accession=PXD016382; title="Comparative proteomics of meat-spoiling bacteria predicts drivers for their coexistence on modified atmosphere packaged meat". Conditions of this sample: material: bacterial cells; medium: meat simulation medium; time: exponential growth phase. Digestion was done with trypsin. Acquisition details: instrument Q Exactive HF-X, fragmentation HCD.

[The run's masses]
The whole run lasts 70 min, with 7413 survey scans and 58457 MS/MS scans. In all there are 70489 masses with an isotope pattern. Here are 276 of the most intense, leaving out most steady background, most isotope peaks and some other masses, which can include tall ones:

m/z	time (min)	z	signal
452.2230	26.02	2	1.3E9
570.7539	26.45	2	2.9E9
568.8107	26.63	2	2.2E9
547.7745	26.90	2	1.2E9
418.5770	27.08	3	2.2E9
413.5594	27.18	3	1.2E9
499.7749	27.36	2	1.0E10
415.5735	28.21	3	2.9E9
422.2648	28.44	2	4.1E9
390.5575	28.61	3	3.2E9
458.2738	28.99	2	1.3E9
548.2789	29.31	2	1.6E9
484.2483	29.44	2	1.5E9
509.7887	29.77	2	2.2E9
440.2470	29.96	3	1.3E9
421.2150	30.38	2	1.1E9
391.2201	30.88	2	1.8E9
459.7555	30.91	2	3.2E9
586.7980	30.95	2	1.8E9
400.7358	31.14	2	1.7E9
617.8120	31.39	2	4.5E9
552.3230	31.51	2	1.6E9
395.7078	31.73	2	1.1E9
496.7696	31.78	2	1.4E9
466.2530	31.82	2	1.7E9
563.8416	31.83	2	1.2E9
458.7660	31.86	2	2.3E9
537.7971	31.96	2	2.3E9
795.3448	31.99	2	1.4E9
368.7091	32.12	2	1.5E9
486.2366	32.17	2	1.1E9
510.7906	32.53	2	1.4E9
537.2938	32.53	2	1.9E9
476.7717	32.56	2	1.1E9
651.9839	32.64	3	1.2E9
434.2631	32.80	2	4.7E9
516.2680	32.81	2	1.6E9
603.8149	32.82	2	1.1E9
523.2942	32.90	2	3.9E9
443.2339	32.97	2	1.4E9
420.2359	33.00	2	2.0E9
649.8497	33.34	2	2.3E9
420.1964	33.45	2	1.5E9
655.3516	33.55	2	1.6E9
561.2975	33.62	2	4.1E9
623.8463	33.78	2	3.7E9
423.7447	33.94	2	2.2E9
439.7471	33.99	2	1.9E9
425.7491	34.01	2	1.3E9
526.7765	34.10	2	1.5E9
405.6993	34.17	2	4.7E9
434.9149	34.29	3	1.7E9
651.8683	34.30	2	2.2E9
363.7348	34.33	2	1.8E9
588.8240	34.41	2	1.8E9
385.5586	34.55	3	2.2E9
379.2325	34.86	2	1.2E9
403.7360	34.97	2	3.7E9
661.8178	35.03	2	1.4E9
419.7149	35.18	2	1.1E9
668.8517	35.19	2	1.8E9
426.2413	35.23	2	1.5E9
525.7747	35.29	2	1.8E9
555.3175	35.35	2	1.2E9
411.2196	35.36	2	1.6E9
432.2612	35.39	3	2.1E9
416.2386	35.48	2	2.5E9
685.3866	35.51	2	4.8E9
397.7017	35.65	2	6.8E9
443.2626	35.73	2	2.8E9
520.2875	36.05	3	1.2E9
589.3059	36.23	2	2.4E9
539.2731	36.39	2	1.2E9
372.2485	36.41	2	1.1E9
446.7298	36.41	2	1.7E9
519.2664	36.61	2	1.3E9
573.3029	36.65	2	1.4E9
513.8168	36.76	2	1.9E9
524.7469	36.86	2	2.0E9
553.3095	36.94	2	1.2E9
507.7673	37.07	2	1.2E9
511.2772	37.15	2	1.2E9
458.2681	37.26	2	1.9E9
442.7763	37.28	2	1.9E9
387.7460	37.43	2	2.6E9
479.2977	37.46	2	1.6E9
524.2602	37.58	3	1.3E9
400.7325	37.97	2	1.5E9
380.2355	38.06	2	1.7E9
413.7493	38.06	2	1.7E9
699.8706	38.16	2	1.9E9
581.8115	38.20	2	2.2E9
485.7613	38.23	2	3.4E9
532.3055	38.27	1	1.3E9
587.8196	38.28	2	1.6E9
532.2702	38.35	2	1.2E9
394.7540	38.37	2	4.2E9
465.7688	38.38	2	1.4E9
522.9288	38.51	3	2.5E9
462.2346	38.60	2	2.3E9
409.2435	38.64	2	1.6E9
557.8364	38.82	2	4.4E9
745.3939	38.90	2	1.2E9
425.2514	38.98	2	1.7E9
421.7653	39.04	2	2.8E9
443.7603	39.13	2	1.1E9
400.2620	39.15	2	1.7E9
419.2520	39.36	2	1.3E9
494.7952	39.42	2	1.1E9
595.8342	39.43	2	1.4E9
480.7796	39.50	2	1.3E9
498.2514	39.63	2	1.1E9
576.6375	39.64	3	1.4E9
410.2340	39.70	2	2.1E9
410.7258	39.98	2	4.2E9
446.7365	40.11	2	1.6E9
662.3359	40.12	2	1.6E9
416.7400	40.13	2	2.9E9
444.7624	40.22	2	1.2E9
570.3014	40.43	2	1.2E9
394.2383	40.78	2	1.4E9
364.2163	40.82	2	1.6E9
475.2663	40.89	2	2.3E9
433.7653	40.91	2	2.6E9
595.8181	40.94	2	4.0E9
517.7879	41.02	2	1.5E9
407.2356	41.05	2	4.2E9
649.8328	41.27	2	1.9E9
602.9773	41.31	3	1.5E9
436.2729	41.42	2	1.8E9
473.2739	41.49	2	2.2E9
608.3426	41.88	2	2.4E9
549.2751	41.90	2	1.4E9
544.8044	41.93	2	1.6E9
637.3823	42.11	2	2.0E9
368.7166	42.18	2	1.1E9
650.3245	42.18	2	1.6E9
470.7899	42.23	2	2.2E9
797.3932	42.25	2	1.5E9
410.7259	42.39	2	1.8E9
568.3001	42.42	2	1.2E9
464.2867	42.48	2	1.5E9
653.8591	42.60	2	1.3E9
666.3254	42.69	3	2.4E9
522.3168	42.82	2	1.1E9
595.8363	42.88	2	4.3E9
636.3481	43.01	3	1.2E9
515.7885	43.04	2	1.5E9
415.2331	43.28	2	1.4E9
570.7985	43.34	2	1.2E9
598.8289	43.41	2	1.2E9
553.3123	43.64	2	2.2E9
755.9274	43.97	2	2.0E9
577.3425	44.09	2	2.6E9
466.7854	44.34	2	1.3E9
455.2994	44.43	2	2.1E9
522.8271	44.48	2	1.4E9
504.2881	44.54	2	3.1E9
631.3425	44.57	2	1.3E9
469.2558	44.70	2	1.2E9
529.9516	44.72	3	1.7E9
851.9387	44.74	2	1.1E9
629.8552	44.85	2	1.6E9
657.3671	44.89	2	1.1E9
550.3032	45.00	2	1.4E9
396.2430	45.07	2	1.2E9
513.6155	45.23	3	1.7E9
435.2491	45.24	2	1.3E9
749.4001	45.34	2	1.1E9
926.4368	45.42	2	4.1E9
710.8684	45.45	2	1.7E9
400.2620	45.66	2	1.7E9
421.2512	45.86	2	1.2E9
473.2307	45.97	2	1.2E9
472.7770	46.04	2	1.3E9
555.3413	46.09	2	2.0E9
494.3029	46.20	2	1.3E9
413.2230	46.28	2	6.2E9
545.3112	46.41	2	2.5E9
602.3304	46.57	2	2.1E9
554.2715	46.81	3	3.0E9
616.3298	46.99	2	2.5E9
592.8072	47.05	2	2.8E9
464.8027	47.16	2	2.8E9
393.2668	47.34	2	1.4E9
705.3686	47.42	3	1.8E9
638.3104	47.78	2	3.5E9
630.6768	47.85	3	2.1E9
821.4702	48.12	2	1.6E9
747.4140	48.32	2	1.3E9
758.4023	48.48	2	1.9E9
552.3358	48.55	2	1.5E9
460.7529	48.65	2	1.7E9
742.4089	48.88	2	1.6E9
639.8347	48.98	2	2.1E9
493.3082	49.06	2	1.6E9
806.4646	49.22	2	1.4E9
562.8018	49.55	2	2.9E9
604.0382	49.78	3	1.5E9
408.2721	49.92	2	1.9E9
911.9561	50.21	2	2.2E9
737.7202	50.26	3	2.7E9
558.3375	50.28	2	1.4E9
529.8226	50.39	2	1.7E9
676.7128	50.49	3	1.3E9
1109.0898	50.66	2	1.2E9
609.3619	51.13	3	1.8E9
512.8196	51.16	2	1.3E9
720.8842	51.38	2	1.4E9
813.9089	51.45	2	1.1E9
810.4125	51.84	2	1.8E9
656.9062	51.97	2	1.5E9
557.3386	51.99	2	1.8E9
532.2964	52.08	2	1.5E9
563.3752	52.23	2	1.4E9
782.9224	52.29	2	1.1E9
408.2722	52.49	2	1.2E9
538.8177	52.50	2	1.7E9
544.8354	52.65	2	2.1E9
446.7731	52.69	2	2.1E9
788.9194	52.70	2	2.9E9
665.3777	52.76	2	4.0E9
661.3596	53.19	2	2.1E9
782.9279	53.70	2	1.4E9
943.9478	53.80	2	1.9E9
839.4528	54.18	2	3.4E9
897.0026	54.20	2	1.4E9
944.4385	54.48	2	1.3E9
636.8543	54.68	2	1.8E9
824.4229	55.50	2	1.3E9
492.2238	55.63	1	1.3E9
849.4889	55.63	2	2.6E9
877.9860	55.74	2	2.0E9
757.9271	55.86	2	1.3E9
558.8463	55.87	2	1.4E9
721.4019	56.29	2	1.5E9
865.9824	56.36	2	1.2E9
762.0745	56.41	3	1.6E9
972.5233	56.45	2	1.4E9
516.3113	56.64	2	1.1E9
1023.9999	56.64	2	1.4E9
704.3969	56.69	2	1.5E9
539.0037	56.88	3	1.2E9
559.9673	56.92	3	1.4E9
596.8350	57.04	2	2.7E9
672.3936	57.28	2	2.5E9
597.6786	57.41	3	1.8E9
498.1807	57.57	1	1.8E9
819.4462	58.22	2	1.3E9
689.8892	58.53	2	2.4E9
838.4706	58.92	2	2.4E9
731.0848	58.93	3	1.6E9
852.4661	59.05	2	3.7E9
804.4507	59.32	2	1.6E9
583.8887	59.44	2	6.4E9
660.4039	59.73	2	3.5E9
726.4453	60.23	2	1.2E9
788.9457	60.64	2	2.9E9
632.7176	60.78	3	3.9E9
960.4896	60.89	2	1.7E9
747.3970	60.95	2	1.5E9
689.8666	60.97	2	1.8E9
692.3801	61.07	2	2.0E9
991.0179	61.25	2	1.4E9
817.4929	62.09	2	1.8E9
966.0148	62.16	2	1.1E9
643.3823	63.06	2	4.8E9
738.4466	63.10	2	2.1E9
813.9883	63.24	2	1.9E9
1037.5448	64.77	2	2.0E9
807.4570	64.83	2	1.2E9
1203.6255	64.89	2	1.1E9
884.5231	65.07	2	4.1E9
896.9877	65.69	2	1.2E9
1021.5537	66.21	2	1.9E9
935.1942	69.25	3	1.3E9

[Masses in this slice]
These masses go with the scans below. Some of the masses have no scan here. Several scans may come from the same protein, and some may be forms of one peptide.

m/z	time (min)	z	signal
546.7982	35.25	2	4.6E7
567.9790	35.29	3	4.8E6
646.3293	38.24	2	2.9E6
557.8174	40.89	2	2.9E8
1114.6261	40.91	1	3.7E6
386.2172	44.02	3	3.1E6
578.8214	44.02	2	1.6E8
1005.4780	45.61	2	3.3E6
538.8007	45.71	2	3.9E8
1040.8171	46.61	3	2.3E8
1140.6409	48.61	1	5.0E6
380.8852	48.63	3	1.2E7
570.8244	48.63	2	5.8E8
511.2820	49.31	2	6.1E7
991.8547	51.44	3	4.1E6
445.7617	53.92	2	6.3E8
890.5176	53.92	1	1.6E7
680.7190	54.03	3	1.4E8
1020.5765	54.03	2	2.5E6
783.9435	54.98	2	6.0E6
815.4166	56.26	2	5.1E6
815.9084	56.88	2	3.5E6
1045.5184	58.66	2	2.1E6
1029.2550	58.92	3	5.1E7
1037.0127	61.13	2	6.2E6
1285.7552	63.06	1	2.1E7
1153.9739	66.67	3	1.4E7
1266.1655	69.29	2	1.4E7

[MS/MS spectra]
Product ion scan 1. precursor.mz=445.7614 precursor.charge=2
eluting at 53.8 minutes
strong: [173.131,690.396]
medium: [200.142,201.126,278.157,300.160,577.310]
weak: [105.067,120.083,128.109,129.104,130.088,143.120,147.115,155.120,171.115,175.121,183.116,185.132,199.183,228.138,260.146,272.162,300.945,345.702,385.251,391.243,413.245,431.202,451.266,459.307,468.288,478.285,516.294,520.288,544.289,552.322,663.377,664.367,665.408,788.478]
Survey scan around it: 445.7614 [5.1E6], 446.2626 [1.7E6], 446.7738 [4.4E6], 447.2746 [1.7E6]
Candidate: SILGEIMK
Conf.: 0.99
Matched peaks: 129.10 y1-H2O; 130.09 y1-NH3; 143.12 int. LG-CO; 147.12 y1; 171.12 int. LG; 173.13 a2; 183.12 b2-H2O; 201.13 b2; 260.15 y2-H2O; 278.16 y2; 300.16 int. LGE; 345.70 y6²⁺; 391.24 y3; 413.25 int. ILGE; 431.20 int. GEIM; 520.29 y4; 577.31 y5; 690.40 y6

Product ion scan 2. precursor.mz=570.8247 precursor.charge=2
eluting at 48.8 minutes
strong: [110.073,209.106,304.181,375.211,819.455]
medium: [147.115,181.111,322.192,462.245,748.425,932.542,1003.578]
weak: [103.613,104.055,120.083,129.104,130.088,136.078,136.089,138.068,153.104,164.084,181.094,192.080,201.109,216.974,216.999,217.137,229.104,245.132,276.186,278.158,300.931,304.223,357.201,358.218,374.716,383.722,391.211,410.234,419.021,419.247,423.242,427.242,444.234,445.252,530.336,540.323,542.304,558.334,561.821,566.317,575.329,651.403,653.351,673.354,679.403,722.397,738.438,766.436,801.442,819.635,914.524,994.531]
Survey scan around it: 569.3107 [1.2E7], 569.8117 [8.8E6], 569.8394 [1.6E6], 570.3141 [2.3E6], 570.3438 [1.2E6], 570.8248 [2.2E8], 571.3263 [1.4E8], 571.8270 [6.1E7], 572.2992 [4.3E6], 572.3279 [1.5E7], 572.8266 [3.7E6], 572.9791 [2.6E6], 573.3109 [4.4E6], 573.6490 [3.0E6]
Candidate: HALPFLSPMK
Conf.: 0.99
Matched peaks: 104.06 M immonium; 110.07 H immonium; 120.08 F immonium; 129.10 y1-H2O; 130.09 y1-NH3; 147.12 y1; 181.11 a2; 201.11 int. PM-CO; 209.11 b2; 217.14 int. PF-CO; 229.10 int. PM; 245.13 int. PF; 278.16 y2; 304.18 b3-H2O; 322.19 b3; 357.20 y3-H2O; 358.22 int. LPF; 374.72 b7-H2O²⁺; 375.21 y3; 383.72 b7²⁺; 410.23 y7²⁺; 419.25 b4; 423.24 b8-H2O²⁺; 444.23 y4-H2O; 445.25 int. PFLS; 462.25 y4; 542.30 int. PFLSP; 561.82 prec-H2O²⁺; 566.32 b5; 575.33 y5; 651.40 a6; 679.40 b6; 722.40 y6; 738.44 a7; 748.43 b7-H2O; 766.44 b7; 801.44 y7-H2O; 819.46 y7; 914.52 y8-H2O; 932.54 y8; 994.53 b9; 1003.58 y9

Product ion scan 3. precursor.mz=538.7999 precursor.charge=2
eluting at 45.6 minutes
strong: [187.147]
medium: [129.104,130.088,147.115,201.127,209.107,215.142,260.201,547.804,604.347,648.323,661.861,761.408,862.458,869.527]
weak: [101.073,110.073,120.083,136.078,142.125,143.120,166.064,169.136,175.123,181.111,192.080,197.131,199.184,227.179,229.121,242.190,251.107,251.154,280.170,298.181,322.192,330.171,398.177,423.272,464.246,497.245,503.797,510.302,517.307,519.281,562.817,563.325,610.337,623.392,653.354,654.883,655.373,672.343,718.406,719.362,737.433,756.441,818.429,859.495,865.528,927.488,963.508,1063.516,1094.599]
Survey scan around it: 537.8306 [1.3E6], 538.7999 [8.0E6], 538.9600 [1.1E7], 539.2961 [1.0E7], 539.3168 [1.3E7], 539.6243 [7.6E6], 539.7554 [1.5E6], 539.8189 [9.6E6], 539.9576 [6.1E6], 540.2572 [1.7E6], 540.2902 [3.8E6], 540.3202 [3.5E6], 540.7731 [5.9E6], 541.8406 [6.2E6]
Candidate: ITTLENMVR
Conf.: 0.99
Matched peaks: 175.12 y1; 187.15 a2; 197.13 b2-H2O; 215.14 b2; 298.18 b3-H2O; 519.28 y4; 648.32 y5; 761.41 y6; 862.46 y7; 963.51 y8
Likely co-fragmented peptide: AHISYFVLK/2 at m/z 539.32, with 147.12 y1; 209.11 b2; 260.20 y2; 322.19 b3; 719.36 b6; 756.44 y6; 818.43 b7; 869.53 y7

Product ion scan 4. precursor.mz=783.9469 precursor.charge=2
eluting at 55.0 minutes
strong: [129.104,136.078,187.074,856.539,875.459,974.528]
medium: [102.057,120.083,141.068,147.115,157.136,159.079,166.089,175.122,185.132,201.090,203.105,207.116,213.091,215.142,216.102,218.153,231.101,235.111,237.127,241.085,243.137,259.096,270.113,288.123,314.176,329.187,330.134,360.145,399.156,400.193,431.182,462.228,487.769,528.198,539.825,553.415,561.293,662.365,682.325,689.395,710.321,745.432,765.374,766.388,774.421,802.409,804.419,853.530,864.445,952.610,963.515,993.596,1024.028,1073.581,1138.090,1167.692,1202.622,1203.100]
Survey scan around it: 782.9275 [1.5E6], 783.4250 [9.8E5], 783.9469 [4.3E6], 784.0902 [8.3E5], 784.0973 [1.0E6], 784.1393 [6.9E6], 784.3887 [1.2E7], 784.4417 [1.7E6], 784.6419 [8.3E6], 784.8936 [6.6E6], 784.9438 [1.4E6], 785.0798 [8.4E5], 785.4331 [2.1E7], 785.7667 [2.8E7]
Candidate: KVILVGDGAVGSAYAF
Conf.: 0.80
Matched peaks: 120.08 F immonium; 136.08 Y immonium; 166.09 y1; 237.13 y2; 400.19 y3; 539.83 b12-H2O²⁺; 553.42 b5; 853.53 b9; 1167.69 b13

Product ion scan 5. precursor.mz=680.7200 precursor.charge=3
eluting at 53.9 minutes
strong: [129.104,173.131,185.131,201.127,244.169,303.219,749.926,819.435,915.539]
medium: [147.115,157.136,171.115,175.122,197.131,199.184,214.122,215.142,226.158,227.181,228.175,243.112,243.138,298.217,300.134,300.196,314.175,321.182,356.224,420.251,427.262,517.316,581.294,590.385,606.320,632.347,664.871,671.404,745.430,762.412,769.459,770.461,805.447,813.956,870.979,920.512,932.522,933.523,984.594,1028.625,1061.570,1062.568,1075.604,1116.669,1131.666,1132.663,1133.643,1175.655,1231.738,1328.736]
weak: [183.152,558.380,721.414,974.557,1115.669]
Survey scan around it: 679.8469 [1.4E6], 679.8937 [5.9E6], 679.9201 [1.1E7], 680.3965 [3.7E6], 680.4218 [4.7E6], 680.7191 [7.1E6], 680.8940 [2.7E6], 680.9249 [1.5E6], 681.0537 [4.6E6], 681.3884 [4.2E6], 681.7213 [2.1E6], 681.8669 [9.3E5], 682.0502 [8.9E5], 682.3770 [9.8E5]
Candidate: SLVNQGIGNELGIIDVDKR
Conf.: 0.99
Matched peaks: 173.13 a2; 175.12 y1; 201.13 b2; 300.13 int. NQG; 300.20 b3; 303.22 y2; 517.32 y4; 632.35 y5; 664.87 y12²⁺; 721.41 y13²⁺; 745.43 y6; 749.93 y14²⁺; 805.45 y15-NH3²⁺; 813.96 y15²⁺; 870.98 y16²⁺; 915.54 y8; 920.51 y17²⁺; 933.52 b18²⁺; 1028.63 y9; 1328.74 y12

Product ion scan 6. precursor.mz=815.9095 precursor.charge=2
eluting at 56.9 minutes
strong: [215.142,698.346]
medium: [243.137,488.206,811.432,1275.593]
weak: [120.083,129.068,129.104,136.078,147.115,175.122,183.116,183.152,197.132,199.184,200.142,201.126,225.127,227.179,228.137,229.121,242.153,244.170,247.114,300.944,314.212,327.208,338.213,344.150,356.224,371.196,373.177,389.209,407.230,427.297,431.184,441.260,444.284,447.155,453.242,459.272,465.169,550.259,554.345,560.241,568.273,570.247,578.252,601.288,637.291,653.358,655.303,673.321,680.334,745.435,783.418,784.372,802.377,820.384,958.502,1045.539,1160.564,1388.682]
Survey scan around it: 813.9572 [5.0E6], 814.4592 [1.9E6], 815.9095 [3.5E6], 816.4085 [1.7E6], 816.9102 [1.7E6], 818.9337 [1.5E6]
Candidate: EILDDSFIPIDN[Ammonia-loss]EK
Conf.: 0.70
Matched peaks: 120.08 F immonium; 129.10 y1-H2O; 147.12 y1; 199.18 int. IL-CO; 201.13 int. LD-CO; 215.14 a2; 225.13 b2-H2O; 227.18 int. IL; 229.12 int. LD; 243.14 b2; 338.21 b3-H2O; 344.15 int. LDD; 356.22 b3; 373.18 y3; 431.18 int. LDDS; 453.24 b4-H2O; 465.17 int. DDSF; 488.21 y4; 568.27 b5-H2O; 601.29 y5; 655.30 b6-H2O; 673.32 b6; 680.33 y6-H2O; 698.35 y6; 802.38 b7-H2O; 811.43 y7; 820.38 b7; 958.50 y8; 1045.54 y9; 1160.56 y10; 1275.59 y11; 1388.68 y12

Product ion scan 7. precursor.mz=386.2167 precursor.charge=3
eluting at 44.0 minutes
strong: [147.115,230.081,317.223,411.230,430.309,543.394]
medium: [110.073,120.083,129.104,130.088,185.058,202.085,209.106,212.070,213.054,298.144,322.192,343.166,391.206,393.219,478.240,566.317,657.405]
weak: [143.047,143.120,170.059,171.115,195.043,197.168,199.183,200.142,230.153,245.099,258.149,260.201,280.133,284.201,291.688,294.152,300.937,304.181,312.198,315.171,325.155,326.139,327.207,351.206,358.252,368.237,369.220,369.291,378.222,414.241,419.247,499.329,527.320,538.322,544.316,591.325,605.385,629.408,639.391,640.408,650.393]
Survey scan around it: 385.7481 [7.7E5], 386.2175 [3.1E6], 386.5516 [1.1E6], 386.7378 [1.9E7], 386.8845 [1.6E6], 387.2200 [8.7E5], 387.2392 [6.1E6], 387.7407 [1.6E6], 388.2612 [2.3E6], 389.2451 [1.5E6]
Relative to scan 2, the neutral mass is about 15.99 Da heavier. The peaks in common include that scan's b2, b3, b4, b5 and y1. Shifted by that mass: scan 2's y2 to 294.15, y3 to 391.21, y4 to 478.24, y5 to 591.33.
Candidate: HALPFLSPM[Oxidation]K
Conf.: 0.99
Matched peaks: 110.07 H immonium; 120.08 F immonium; 129.10 y1-H2O; 130.09 y1-NH3; 147.12 y1; 209.11 b2; 230.15 y2-CH4SO; 294.15 y2; 304.18 b3-H2O; 322.19 b3; 327.21 y3-CH4SO; 391.21 y3; 414.24 y4-CH4SO; 419.25 b4; 478.24 y4; 538.32 a5; 566.32 b5; 591.33 y5

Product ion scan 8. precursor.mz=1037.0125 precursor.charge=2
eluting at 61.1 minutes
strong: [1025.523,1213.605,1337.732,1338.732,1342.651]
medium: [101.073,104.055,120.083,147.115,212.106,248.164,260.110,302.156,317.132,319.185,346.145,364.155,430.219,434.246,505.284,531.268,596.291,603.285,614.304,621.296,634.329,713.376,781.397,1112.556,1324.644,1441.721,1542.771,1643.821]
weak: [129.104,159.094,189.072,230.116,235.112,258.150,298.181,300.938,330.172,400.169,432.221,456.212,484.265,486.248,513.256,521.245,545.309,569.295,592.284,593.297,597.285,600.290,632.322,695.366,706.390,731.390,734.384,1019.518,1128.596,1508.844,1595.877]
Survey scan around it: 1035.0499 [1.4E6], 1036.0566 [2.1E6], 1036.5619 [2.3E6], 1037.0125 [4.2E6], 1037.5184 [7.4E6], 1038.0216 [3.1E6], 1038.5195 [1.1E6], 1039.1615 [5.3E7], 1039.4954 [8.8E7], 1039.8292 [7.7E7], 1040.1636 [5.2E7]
Candidate: LGMQTTVETSPFFEAWTK
Conf.: 0.90
Matched peaks: 101.07 Q immonium; 104.06 M immonium; 120.08 F immonium; 129.10 y1-H2O; 147.12 y1; 159.09 W immonium; 189.07 int. GM; 212.11 int. QT-H2O; 230.12 int. QT; 248.16 y2; 260.11 int. MQ; 302.16 b3; 317.13 int. GMQ; 330.17 int. TVE; 430.22 b4; 434.25 y3; 505.28 y4; 513.26 b5-H2O; 521.25 int. PFFE; 531.27 b5; 592.28 int. PFFEA; 614.30 b6-H2O; 632.32 b6; 634.33 y5; 713.38 b7-H2O; 731.39 b7; 781.40 y6; 1025.52 y8; 1112.56 y9; 1213.61 y10; 1324.64 y11-H2O; 1342.65 y11; 1441.72 y12; 1542.77 y13; 1643.82 y14
Likely co-fragmented peptide: FSEISGIPINFTGEGYVLK/2 at m/z 1036.05, with 235.11 b2; 364.16 b3; 621.30 b6; 734.38 b7; 1337.73 y12

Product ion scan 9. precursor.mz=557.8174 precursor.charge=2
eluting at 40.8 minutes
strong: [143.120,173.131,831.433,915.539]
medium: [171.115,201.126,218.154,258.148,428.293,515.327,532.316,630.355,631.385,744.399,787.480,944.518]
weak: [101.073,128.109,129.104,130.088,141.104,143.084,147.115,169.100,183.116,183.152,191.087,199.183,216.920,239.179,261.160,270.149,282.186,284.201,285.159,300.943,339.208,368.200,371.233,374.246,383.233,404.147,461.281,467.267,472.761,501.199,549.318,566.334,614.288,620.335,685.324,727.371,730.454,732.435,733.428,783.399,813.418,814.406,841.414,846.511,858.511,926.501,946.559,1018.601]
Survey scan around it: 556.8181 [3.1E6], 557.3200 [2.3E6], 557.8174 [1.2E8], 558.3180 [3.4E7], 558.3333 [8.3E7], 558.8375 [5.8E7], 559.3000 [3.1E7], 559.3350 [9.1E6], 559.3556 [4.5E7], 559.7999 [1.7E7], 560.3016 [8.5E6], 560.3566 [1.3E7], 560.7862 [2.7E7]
Candidate: GLISNDSPIAK
Conf.: 0.99
Matched peaks: 129.10 y1-H2O; 130.09 y1-NH3; 143.12 a2; 147.12 y1; 171.12 b2; 201.13 y2-NH3; 218.15 y2; 282.19 int. PIA; 284.20 b3; 371.23 b4; 404.15 int. SNDS; 428.29 y4; 467.27 b5-H2O; 472.76 y9²⁺; 515.33 y5; 630.36 y6; 727.37 y7-NH3; 744.40 y7; 813.42 y8-H2O; 814.41 y8-NH3; 831.43 y8; 926.50 y9-H2O; 944.52 y9

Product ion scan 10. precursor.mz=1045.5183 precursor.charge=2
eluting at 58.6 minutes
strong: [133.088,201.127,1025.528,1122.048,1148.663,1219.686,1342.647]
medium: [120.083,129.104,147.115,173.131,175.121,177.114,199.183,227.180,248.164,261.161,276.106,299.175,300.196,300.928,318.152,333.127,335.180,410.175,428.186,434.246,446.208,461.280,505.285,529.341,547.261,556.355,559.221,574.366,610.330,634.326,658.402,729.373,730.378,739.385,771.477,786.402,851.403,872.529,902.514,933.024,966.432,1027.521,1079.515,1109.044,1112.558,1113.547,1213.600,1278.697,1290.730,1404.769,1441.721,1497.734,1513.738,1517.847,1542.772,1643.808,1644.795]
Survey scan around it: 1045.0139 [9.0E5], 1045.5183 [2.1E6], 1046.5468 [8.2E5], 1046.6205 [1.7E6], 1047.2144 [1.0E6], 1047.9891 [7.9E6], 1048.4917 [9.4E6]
Candidate: LGM[Oxidation]QTTVETSPFFEAWTK with an M+1 precursor
Conf.: 0.99
Matched peaks: 120.08 F immonium; 129.10 y1-H2O; 147.12 y1; 248.16 y2; 318.15 b3; 333.13 int. GM[Oxidation]Q; 434.25 y3; 446.21 b4; 505.29 y4; 547.26 b5; 634.33 y5; 729.37 b7-H2O; 730.38 b7-H2O M+1; 1025.53 y8; 1112.56 y9; 1213.60 y10; 1342.65 y11; 1441.72 y12; 1542.77 y13; 1643.81 y14

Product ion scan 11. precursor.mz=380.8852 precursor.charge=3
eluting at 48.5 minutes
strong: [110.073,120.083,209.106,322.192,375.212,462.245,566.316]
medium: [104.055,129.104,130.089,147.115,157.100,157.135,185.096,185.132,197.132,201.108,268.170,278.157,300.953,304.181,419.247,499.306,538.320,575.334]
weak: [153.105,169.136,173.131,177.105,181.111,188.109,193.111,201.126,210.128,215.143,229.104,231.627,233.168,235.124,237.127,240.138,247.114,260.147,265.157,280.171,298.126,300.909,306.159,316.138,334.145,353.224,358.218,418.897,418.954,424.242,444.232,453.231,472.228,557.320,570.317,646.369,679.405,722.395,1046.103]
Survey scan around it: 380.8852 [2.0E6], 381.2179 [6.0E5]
The same neutral mass as scan 2, at another charge and at about the same time. Shared peaks include that scan's b5, b6, y1, y2, y3, y4, y5 and y6.
Candidate: HALPFLSPMK
Conf.: 0.99
Matched peaks: 104.06 M immonium; 110.07 H immonium; 120.08 F immonium; 129.10 y1-H2O; 130.09 y1-NH3; 147.12 y1; 157.10 int. SP-CO; 157.14 int. AL-CO; 173.13 int. LS-CO; 181.11 a2; 185.10 int. SP; 185.13 int. AL; 188.11 y3²⁺; 201.11 int. PM-CO; 201.13 int. LS; 209.11 b2; 210.13 b4²⁺; 229.10 int. PM; 231.63 y4²⁺; 260.15 y2-H2O; 278.16 y2; 298.13 int. SPM-H2O; 304.18 b3-H2O; 316.14 int. SPM; 322.19 b3; 358.22 int. LPF; 375.21 y3; 419.25 b4; 444.23 y4-H2O; 462.25 y4; 538.32 a5; 557.32 y5-H2O; 566.32 b5; 575.33 y5; 679.41 b6; 722.40 y6

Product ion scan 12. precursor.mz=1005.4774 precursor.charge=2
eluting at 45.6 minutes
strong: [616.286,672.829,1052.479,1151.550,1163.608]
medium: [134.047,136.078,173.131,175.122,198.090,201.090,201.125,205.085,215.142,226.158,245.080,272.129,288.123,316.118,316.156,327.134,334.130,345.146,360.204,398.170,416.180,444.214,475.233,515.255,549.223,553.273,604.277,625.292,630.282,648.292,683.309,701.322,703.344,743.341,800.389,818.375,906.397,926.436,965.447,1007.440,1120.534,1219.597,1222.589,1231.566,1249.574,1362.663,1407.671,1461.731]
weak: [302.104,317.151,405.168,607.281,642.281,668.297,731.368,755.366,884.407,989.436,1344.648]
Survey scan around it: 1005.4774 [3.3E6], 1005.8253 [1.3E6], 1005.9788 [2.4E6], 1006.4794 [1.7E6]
Candidate: ELPKGDDETYTIVGSAEAD
Conf.: 0.99
Matched peaks: 134.05 y1; 136.08 Y immonium; 205.09 y2; 215.14 a2; 272.13 int. AEA; 288.12 int. SAE; 316.12 y3-H2O; 334.13 y3; 345.15 int. GSAE; 405.17 y4; 549.22 y6; 616.29 b11-H2O²⁺; 625.29 b11²⁺; 630.28 y7-H2O; 642.28 int. PKGDDE; 648.29 y7; 672.83 b12-H2O²⁺; 731.37 b13²⁺; 755.37 b7; 884.41 b8; 1231.57 b11-H2O; 1249.57 b11; 1344.65 b12-H2O; 1362.66 b12; 1461.73 b13

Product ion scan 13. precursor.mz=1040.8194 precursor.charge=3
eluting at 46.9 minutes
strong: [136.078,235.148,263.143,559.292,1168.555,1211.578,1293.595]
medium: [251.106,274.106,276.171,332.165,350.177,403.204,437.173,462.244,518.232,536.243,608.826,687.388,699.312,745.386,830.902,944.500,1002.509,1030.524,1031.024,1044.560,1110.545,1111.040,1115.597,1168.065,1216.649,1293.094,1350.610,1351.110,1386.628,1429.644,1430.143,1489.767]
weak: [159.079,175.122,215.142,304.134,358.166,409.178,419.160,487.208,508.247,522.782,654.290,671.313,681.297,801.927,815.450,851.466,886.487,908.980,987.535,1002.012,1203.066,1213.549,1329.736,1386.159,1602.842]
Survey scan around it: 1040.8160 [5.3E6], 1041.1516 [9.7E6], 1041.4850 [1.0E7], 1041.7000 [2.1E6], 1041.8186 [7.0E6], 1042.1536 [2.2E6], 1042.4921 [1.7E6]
Candidate: VYSADYSDC[Carbamidomethyl]GDADVIC[Carbamidomethyl]ITAGTAQKPGETR
Conf.: 0.99
Matched peaks: 136.08 Y immonium; 159.08 int. SA; 175.12 y1; 215.14 int. IT; 235.15 a2; 251.11 int. YS; 263.14 b2; 274.11 int. SAD; 276.17 y2; 332.17 b3-H2O; 350.18 b3; 403.20 b4-H2O; 437.17 int. YSAD; 508.25 a5; 518.23 b5-H2O; 522.78 y10²⁺; 536.24 b5; 559.29 y5; 608.83 y12²⁺; 671.31 a6; 681.30 b6-H2O; 687.39 y6; 699.31 b6; 745.39 y14²⁺; 801.93 y15²⁺; 815.45 y7; 851.47 y16²⁺; 886.49 y8; 908.98 y17²⁺; 944.50 y18²⁺; 987.54 y9; 1002.01 y19²⁺; 1002.51 y19²⁺ M+1; 1030.52 y20²⁺; 1031.02 y20²⁺ M+1; 1044.56 y10; 1110.55 y21²⁺; 1111.04 y21²⁺ M+1; 1115.60 y11; 1203.07 y23-NH3²⁺; 1211.58 y23²⁺; 1216.65 y12; 1293.09 y24²⁺; 1293.60 y24²⁺ M+1; 1329.74 y13; 1350.61 y25²⁺; 1351.11 y25²⁺ M+1; 1429.64 y27²⁺; 1430.14 y27²⁺ M+1; 1489.77 y14; 1602.84 y15

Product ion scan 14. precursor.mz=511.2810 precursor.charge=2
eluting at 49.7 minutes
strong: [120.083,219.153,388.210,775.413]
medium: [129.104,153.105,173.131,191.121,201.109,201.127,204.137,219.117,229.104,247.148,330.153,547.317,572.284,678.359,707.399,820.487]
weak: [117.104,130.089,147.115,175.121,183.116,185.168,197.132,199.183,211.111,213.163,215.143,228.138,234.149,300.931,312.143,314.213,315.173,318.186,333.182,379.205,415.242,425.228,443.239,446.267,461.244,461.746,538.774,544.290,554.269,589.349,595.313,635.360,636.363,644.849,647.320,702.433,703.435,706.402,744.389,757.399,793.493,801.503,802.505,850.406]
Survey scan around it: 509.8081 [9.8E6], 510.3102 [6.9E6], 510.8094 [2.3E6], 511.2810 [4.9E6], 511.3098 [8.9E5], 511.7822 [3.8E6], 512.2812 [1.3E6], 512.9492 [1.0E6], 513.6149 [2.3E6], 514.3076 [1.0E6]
Candidate: VFPMTLEGK
Conf.: 0.99
Matched peaks: 120.08 F immonium; 129.10 y1-H2O; 130.09 y1-NH3; 147.12 y1; 197.13 int. TL-H2O; 201.11 int. PM-CO; 204.14 y2; 215.14 int. TL; 219.15 a2; 229.10 int. PM; 247.15 b2; 312.14 int. PMT-H2O; 315.17 y3-H2O; 330.15 int. PMT; 333.18 y3; 379.21 y7-H2O²⁺; 388.21 y7²⁺; 443.24 int. PMTL; 446.27 y4; 461.75 y8²⁺; 547.32 y5; 572.28 int. PMTLE; 678.36 y6; 757.40 y7-H2O; 775.41 y7

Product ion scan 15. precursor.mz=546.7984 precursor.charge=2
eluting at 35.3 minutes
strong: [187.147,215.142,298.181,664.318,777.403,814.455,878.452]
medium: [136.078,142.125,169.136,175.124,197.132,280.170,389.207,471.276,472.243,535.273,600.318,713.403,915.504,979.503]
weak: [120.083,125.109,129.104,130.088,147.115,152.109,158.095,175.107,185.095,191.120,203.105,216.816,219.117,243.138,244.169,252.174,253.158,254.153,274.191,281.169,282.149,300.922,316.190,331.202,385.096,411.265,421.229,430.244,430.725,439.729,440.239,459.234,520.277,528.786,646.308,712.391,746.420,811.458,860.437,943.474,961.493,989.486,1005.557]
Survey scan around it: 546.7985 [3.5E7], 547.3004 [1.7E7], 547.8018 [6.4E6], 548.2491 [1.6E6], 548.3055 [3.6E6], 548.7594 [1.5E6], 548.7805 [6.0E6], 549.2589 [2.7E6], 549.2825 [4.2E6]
Relative to scan 3, the neutral mass is about 16.00 Da heavier. Recurring here: that scan's b2 and y1. Shifted by that mass: scan 3's y4 to 535.27, y5 to 664.32, y6 to 777.40, y7 to 878.45, y8 to 979.50.
Candidate: ITTLENM[Oxidation]VR
Conf.: 0.99
Matched peaks: 158.10 y1-NH3; 175.12 y1; 185.10 int. TT-H2O; 187.15 a2; 197.13 b2-H2O; 203.11 int. TT; 215.14 b2; 243.14 int. LE; 274.19 y2; 298.18 b3-H2O; 316.19 b3; 389.21 y6²⁺; 411.27 b4-H2O; 421.23 y3; 430.73 y7-H2O²⁺; 439.73 y7²⁺; 471.28 y4-CH4SO; 535.27 y4; 600.32 y5-CH4SO; 646.31 y5-H2O; 664.32 y5; 713.40 y6-CH4SO; 777.40 y6; 814.46 y7-CH4SO; 860.44 y7-H2O; 878.45 y7; 915.50 y8-CH4SO; 961.49 y8-H2O; 979.50 y8

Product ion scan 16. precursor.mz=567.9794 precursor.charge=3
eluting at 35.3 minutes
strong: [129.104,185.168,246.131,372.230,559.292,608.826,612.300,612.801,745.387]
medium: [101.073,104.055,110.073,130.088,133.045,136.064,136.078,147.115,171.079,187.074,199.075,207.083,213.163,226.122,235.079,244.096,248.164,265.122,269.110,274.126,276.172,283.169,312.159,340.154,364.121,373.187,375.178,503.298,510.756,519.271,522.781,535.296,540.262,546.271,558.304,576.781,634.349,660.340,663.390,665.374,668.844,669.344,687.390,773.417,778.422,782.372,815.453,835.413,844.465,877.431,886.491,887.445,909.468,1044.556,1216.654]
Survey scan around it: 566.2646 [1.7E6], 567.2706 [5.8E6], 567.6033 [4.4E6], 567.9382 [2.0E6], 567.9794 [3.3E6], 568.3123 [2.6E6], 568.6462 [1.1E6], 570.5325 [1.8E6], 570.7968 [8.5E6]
Relative to scan 13, the neutral mass is about 1418.52 Da lighter. The peaks in common include that scan's y6, y7, y8, y10, y10²⁺, y12, y12²⁺ and y14²⁺.
Candidate: VIC[Carbamidomethyl]ITAGTAQKPGETR
Conf.: 0.99
Matched peaks: 101.07 Q immonium; 133.05 C(cam) immonium; 185.17 a2; 213.16 b2; 276.17 y2; 375.18 int. C[Carbamidomethyl]IT; 522.78 y10²⁺; 558.30 y11²⁺; 559.29 y5; 608.83 y12²⁺; 665.37 y13²⁺; 687.39 y6; 745.39 y14²⁺; 815.45 y7; 886.49 y8; 1044.56 y10; 1216.65 y12

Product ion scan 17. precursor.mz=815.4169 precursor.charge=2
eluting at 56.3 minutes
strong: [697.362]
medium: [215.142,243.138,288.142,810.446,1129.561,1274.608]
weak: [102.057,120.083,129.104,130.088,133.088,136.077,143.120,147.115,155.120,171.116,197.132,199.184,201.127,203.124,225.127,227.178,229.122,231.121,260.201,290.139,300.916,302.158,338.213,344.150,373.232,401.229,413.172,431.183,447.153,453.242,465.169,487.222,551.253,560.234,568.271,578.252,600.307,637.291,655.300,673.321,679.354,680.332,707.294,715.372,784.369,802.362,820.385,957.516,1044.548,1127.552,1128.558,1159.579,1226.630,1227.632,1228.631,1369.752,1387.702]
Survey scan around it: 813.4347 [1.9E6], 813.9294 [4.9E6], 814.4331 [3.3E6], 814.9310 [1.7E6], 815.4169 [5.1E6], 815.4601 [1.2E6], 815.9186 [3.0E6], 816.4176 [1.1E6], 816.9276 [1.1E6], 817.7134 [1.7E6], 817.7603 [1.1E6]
Candidate: EILDDSFIPID[Dehydrated]NEK
Conf.: 0.60
Competing matches: EILDDSFIPIDNE[Dehydrated]K (confidence 0.30)
Same sequence; the site is what is uncertain.
Matched peaks (top candidate): 102.06 a1; 120.08 F immonium; 129.10 y1-H2O; 130.09 y1-NH3; 147.12 y1; 199.18 int. IL-CO; 201.13 int. LD-CO; 215.14 a2; 225.13 b2-H2O; 227.18 int. IL; 229.12 int. LD; 243.14 b2; 338.21 b3-H2O; 344.15 int. LDD; 431.18 int. LDDS; 453.24 b4-H2O; 465.17 int. DDSF; 487.22 y4; 551.25 int. PID[Dehydrated]NE; 568.27 b5-H2O; 600.31 y5; 655.30 b6-H2O; 679.35 y6-H2O; 680.33 y6-NH3; 697.36 y6; 810.45 y7; 820.39 b7; 957.52 y8; 1044.55 y9; 1159.58 y10; 1274.61 y11; 1387.70 y12

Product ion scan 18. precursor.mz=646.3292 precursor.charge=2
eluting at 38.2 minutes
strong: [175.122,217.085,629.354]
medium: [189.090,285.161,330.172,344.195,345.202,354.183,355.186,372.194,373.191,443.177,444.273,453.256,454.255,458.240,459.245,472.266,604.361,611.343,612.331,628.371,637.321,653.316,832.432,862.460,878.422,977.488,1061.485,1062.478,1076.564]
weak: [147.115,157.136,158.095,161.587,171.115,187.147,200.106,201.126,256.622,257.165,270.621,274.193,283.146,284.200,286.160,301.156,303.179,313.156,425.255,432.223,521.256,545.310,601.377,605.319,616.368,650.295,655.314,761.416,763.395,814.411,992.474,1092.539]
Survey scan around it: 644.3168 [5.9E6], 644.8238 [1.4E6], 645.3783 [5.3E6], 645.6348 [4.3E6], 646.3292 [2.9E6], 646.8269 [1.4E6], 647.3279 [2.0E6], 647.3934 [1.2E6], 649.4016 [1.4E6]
Candidate: QATLDLEAM[Oxidation]QR
Conf.: 0.99
Matched peaks: 158.10 y1-NH3; 175.12 y1; 200.11 b2; 283.15 b3-H2O; 301.16 b3; 303.18 y2; 330.17 int. TLD; 373.19 y6-H2O²⁺; 521.26 y4; 637.32 prec-H2O²⁺; 650.30 y5; 763.40 y6; 814.41 y7-CH4SO; 878.42 y7; 1092.54 y9
Likely co-fragmented peptide: SEVDTSIEEGVK/2 at m/z 646.83, with 147.12 y1; 217.09 b2; 761.42 y7; 862.46 y8; 977.49 y9; 1076.56 y10

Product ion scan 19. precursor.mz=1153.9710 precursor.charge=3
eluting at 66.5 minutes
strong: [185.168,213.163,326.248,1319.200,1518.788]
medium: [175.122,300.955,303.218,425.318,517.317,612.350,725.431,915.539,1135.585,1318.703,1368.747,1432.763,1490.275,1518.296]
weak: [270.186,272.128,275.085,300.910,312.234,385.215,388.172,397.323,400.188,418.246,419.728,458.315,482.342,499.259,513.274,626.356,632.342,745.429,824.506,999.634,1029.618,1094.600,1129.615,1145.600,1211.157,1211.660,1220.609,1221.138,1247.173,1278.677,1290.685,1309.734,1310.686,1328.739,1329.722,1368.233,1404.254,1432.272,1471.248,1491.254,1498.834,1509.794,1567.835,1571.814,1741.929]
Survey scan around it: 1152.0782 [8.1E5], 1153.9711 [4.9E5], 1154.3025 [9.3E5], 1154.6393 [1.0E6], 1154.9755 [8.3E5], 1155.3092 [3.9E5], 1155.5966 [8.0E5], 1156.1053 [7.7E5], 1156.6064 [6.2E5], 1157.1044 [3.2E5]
Against scan 5, the neutral mass is about 1419.75 Da heavier. Recurring here: that scan's y1, y2, y4, y5, y6, y8 and y12.
Candidate: VILVGDGAVGSAYAFSLVNQGIGNELGIIDVDKR
Conf.: 0.99
Matched peaks: 175.12 y1; 185.17 a2; 213.16 b2; 270.19 int. LVG; 272.13 int. VGD; 303.22 y2; 326.25 b3; 385.22 int. LVGD; 397.32 a4; 418.25 y3; 425.32 b4; 482.34 b5; 517.32 y4; 632.34 y5; 725.43 b8; 745.43 y6; 824.51 b9; 915.54 y8; 1129.62 y21²⁺; 1211.16 y22²⁺; 1211.66 y22²⁺ M+1; 1318.70 y25²⁺; 1319.20 y25²⁺ M+1; 1328.74 y12; 1368.23 y26²⁺; 1432.27 y28²⁺; 1432.76 y28²⁺ M+1; 1498.83 y14; 1509.79 y30-NH3²⁺; 1518.30 y30²⁺; 1518.79 y30²⁺ M+1; 1567.84 y31²⁺

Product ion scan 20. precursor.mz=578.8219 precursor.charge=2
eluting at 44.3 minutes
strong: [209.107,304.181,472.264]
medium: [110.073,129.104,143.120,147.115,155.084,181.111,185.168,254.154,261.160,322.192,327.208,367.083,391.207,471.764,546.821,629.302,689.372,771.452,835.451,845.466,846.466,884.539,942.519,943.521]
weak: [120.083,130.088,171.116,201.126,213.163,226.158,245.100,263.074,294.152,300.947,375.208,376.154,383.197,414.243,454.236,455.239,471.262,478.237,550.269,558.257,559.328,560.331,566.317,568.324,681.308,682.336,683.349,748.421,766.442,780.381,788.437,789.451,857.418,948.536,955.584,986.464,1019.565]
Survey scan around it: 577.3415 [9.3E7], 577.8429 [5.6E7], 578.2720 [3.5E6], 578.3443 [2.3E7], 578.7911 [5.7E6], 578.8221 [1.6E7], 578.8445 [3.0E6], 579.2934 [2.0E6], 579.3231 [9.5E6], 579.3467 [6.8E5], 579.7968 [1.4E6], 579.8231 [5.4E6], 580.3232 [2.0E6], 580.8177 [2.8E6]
The same neutral mass as scan 7, in a different charge state and at about the same time. The peaks in common include scan 7's b2, b3, b5, y1, y2, y3 and y4.
Candidate: HALPFLSPM[Oxidation]K
Conf.: 0.99
Matched peaks: 110.07 H immonium; 120.08 F immonium; 129.10 y1-H2O; 130.09 y1-NH3; 147.12 y1; 181.11 a2; 209.11 b2; 294.15 y2; 304.18 b3-H2O; 322.19 b3; 327.21 y3-CH4SO; 391.21 y3; 414.24 y4-CH4SO; 478.24 y4; 546.82 prec-CH4SO²⁺; 566.32 b5; 748.42 b7-H2O; 766.44 b7; 771.45 y7-CH4SO; 835.45 y7; 884.54 y8-CH4SO; 948.54 y8; 1019.57 y9

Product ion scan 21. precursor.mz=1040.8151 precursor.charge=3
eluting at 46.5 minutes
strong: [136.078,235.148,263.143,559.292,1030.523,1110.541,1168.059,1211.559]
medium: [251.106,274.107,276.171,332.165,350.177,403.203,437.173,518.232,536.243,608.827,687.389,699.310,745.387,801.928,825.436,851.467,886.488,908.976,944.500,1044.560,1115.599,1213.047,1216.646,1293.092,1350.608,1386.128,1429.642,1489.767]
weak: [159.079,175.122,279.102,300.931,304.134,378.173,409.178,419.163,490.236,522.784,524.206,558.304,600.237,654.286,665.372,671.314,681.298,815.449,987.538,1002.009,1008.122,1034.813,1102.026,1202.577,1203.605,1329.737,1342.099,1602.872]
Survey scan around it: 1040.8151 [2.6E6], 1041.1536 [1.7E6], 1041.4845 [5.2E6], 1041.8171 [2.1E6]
The same precursor as scan 13 and at about the same time. Recurring here: scan 13's y16²⁺, y17²⁺, y18²⁺, y19²⁺, y20²⁺, y21²⁺, y25²⁺ and y27²⁺.
Candidate: VYSADYSDC[Carbamidomethyl]GDADVIC[Carbamidomethyl]ITAGTAQKPGETR
Conf.: 0.99
Matched peaks: 136.08 Y immonium; 159.08 int. SA; 175.12 y1; 235.15 a2; 251.11 int. YS; 263.14 b2; 274.11 int. SAD; 276.17 y2; 279.10 int. DY; 332.17 b3-H2O; 350.18 b3; 403.20 b4-H2O; 437.17 int. YSAD; 518.23 b5-H2O; 522.78 y10²⁺; 536.24 b5; 558.30 y11²⁺; 559.29 y5; 608.83 y12²⁺; 665.37 y13²⁺; 671.31 a6; 681.30 b6-H2O; 687.39 y6; 699.31 b6; 745.39 y14²⁺; 801.93 y15²⁺; 815.45 y7; 851.47 y16²⁺; 886.49 y8; 908.98 y17²⁺; 944.50 y18²⁺; 987.54 y9; 1002.01 y19²⁺; 1030.52 y20²⁺; 1034.81 prec-H2O³⁺; 1044.56 y10; 1102.03 y21-NH3²⁺; 1110.54 y21²⁺; 1115.60 y11; 1168.06 y22²⁺; 1216.65 y12; 1329.74 y13; 1342.10 y25-NH3²⁺; 1350.61 y25²⁺; 1386.13 y26²⁺; 1429.64 y27²⁺; 1489.77 y14

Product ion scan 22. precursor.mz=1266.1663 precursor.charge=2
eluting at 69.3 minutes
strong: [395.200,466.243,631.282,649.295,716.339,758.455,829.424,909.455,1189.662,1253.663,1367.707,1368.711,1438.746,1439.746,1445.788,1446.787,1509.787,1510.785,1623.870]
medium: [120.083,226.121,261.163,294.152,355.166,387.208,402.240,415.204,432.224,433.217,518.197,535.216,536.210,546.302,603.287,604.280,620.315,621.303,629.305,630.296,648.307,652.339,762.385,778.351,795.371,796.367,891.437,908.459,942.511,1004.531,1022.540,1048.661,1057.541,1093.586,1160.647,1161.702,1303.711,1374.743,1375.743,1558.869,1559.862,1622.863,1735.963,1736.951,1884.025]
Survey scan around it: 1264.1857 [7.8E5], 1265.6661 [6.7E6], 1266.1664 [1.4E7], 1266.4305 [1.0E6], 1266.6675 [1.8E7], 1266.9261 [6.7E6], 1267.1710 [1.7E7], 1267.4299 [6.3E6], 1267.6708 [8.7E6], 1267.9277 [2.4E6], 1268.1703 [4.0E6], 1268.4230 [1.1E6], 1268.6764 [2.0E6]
Candidate: TDFN[Deamidated]GIFLIAANPVDILSYATM[Oxidation]K
Conf.: 0.90
Matched peaks: 120.08 F immonium; 294.15 y2; 395.20 y3; 402.24 y4-CH4SO; 433.22 int. FN[Deamidated]GI; 466.24 y4; 518.20 b5-H2O; 536.21 b5; 629.31 y5; 631.28 b6-H2O; 649.30 b6; 652.34 y6-CH4SO; 716.34 y6; 778.35 b7-H2O; 796.37 b7; 829.42 y7; 891.44 b8-H2O; 909.46 b8; 942.51 y8; 1004.53 b9-H2O; 1022.54 b9; 1057.54 y9; 1189.66 y11-CH4SO; 1253.66 y11; 1303.71 y12-CH4SO; 1367.71 y12; 1368.71 y12 M+1; 1374.74 y13-CH4SO; 1375.74 y13-CH4SO M+1; 1438.75 y13; 1439.75 y13 M+1; 1445.79 y14-CH4SO; 1446.79 y14-CH4SO M+1; 1509.79 y14; 1510.79 y14 M+1; 1558.87 y15-CH4SO; 1559.86 y15-CH4SO M+1; 1622.86 y15; 1623.87 y15 M+1; 1735.96 y16; 1736.95 y16 M+1

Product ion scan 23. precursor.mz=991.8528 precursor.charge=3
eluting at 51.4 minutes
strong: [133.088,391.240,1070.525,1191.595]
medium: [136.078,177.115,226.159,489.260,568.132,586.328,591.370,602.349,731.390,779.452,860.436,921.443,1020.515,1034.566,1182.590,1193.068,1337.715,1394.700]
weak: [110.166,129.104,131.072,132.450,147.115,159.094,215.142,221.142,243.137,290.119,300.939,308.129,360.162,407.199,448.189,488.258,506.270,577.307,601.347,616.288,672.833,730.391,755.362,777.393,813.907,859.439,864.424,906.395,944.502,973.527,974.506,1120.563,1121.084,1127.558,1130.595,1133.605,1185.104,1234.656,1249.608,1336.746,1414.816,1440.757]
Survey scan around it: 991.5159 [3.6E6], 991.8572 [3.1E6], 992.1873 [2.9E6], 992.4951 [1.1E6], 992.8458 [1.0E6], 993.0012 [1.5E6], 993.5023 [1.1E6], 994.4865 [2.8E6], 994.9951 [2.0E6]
Candidate: TITFKELPKGDDETYTIVGSAEADPFK with an M+1 precursor
Conf.: 0.90
Matched peaks: 129.10 y1-H2O; 136.08 Y immonium; 147.12 y1; 215.14 b2; 360.16 int. DPF; 391.24 y3; 488.26 y4-H2O; 506.27 y4; 577.31 y5; 777.39 y7; 864.42 y8; 921.44 y9; 1020.52 y10; 1070.53 y20²⁺; 1133.61 y11; 1182.59 y22-H2O²⁺; 1191.60 y22²⁺; 1234.66 y12

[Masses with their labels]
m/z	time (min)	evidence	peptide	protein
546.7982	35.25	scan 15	ITTLENM[Oxidation]VR	greA
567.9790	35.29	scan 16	VIC[Carbamidomethyl]ITAGTAQKPGETR	ldh
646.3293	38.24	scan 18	QATLDLEAM[Oxidation]QR	mvd
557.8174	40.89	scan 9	GLISNDSPIAK	greA
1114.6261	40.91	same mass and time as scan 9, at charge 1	GLISNDSPIAK	greA
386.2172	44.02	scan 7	HALPFLSPM[Oxidation]K	ldh
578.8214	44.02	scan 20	HALPFLSPM[Oxidation]K	ldh
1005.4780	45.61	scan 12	ELPKGDDETYTIVGSAEAD	greA
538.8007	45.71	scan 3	ITTLENMVR	greA
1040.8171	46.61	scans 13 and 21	VYSADYSDC[Carbamidomethyl]GDADVIC[Carbamidomethyl]ITAGTAQKPGETR	ldh
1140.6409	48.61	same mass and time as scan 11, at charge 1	HALPFLSPMK	ldh
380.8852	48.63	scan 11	HALPFLSPMK	ldh
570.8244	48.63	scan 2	HALPFLSPMK	ldh
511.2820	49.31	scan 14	VFPMTLEGK	greA
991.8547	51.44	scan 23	TITFKELPKGDDETYTIVGSAEADPFK with an M+1 precursor	greA
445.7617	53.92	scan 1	SILGEIMK	ldh
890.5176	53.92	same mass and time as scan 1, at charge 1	SILGEIMK	ldh
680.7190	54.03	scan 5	SLVNQGIGNELGIIDVDKR	ldh
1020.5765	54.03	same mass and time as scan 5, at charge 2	SLVNQGIGNELGIIDVDKR	ldh
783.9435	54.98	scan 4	KVILVGDGAVGSAYAF (uncertain)	ldh, if the peptide is right
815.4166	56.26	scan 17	EILDDSFIPID[Dehydrated]NEK (site uncertain)	a variant or close relative of ldh
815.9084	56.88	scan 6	EILDDSFIPIDN[Ammonia-loss]EK (uncertain)	a variant or close relative of ldh, if the peptide is right
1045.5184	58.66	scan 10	LGM[Oxidation]QTTVETSPFFEAWTK with an M+1 precursor	mvd
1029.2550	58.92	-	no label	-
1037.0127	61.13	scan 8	LGMQTTVETSPFFEAWTK	mvd
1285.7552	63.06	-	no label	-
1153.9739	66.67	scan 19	VILVGDGAVGSAYAFSLVNQGIGNELGIIDVDKR	ldh
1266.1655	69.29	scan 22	TDFN[Deamidated]GIFLIAANPVDILSYATM[Oxidation]K	ldh

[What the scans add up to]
- Scans 1, 2, 5, 7, 11, 13, 16, 17, 19, 20, 21 and 22: 8 peptides of L-lactate dehydrogenase (ldh, A0A2X0QQL6) or of its close relatives. Scans 4 and 6 may belong here too.
- Scans 3, 9, 12, 14, 15 and 23: 5 peptides of Transcription elongation factor GreA (greA, A0A1D2L036). These scans cover residues 19-27, 78-86 and 106-143 of its 172 residues.
- Scans 8, 10 and 18: 2 peptides of diphosphomevalonate decarboxylase (mvd, A0A2X0QLN4). These scans cover residues 190-218 of its 322 residues.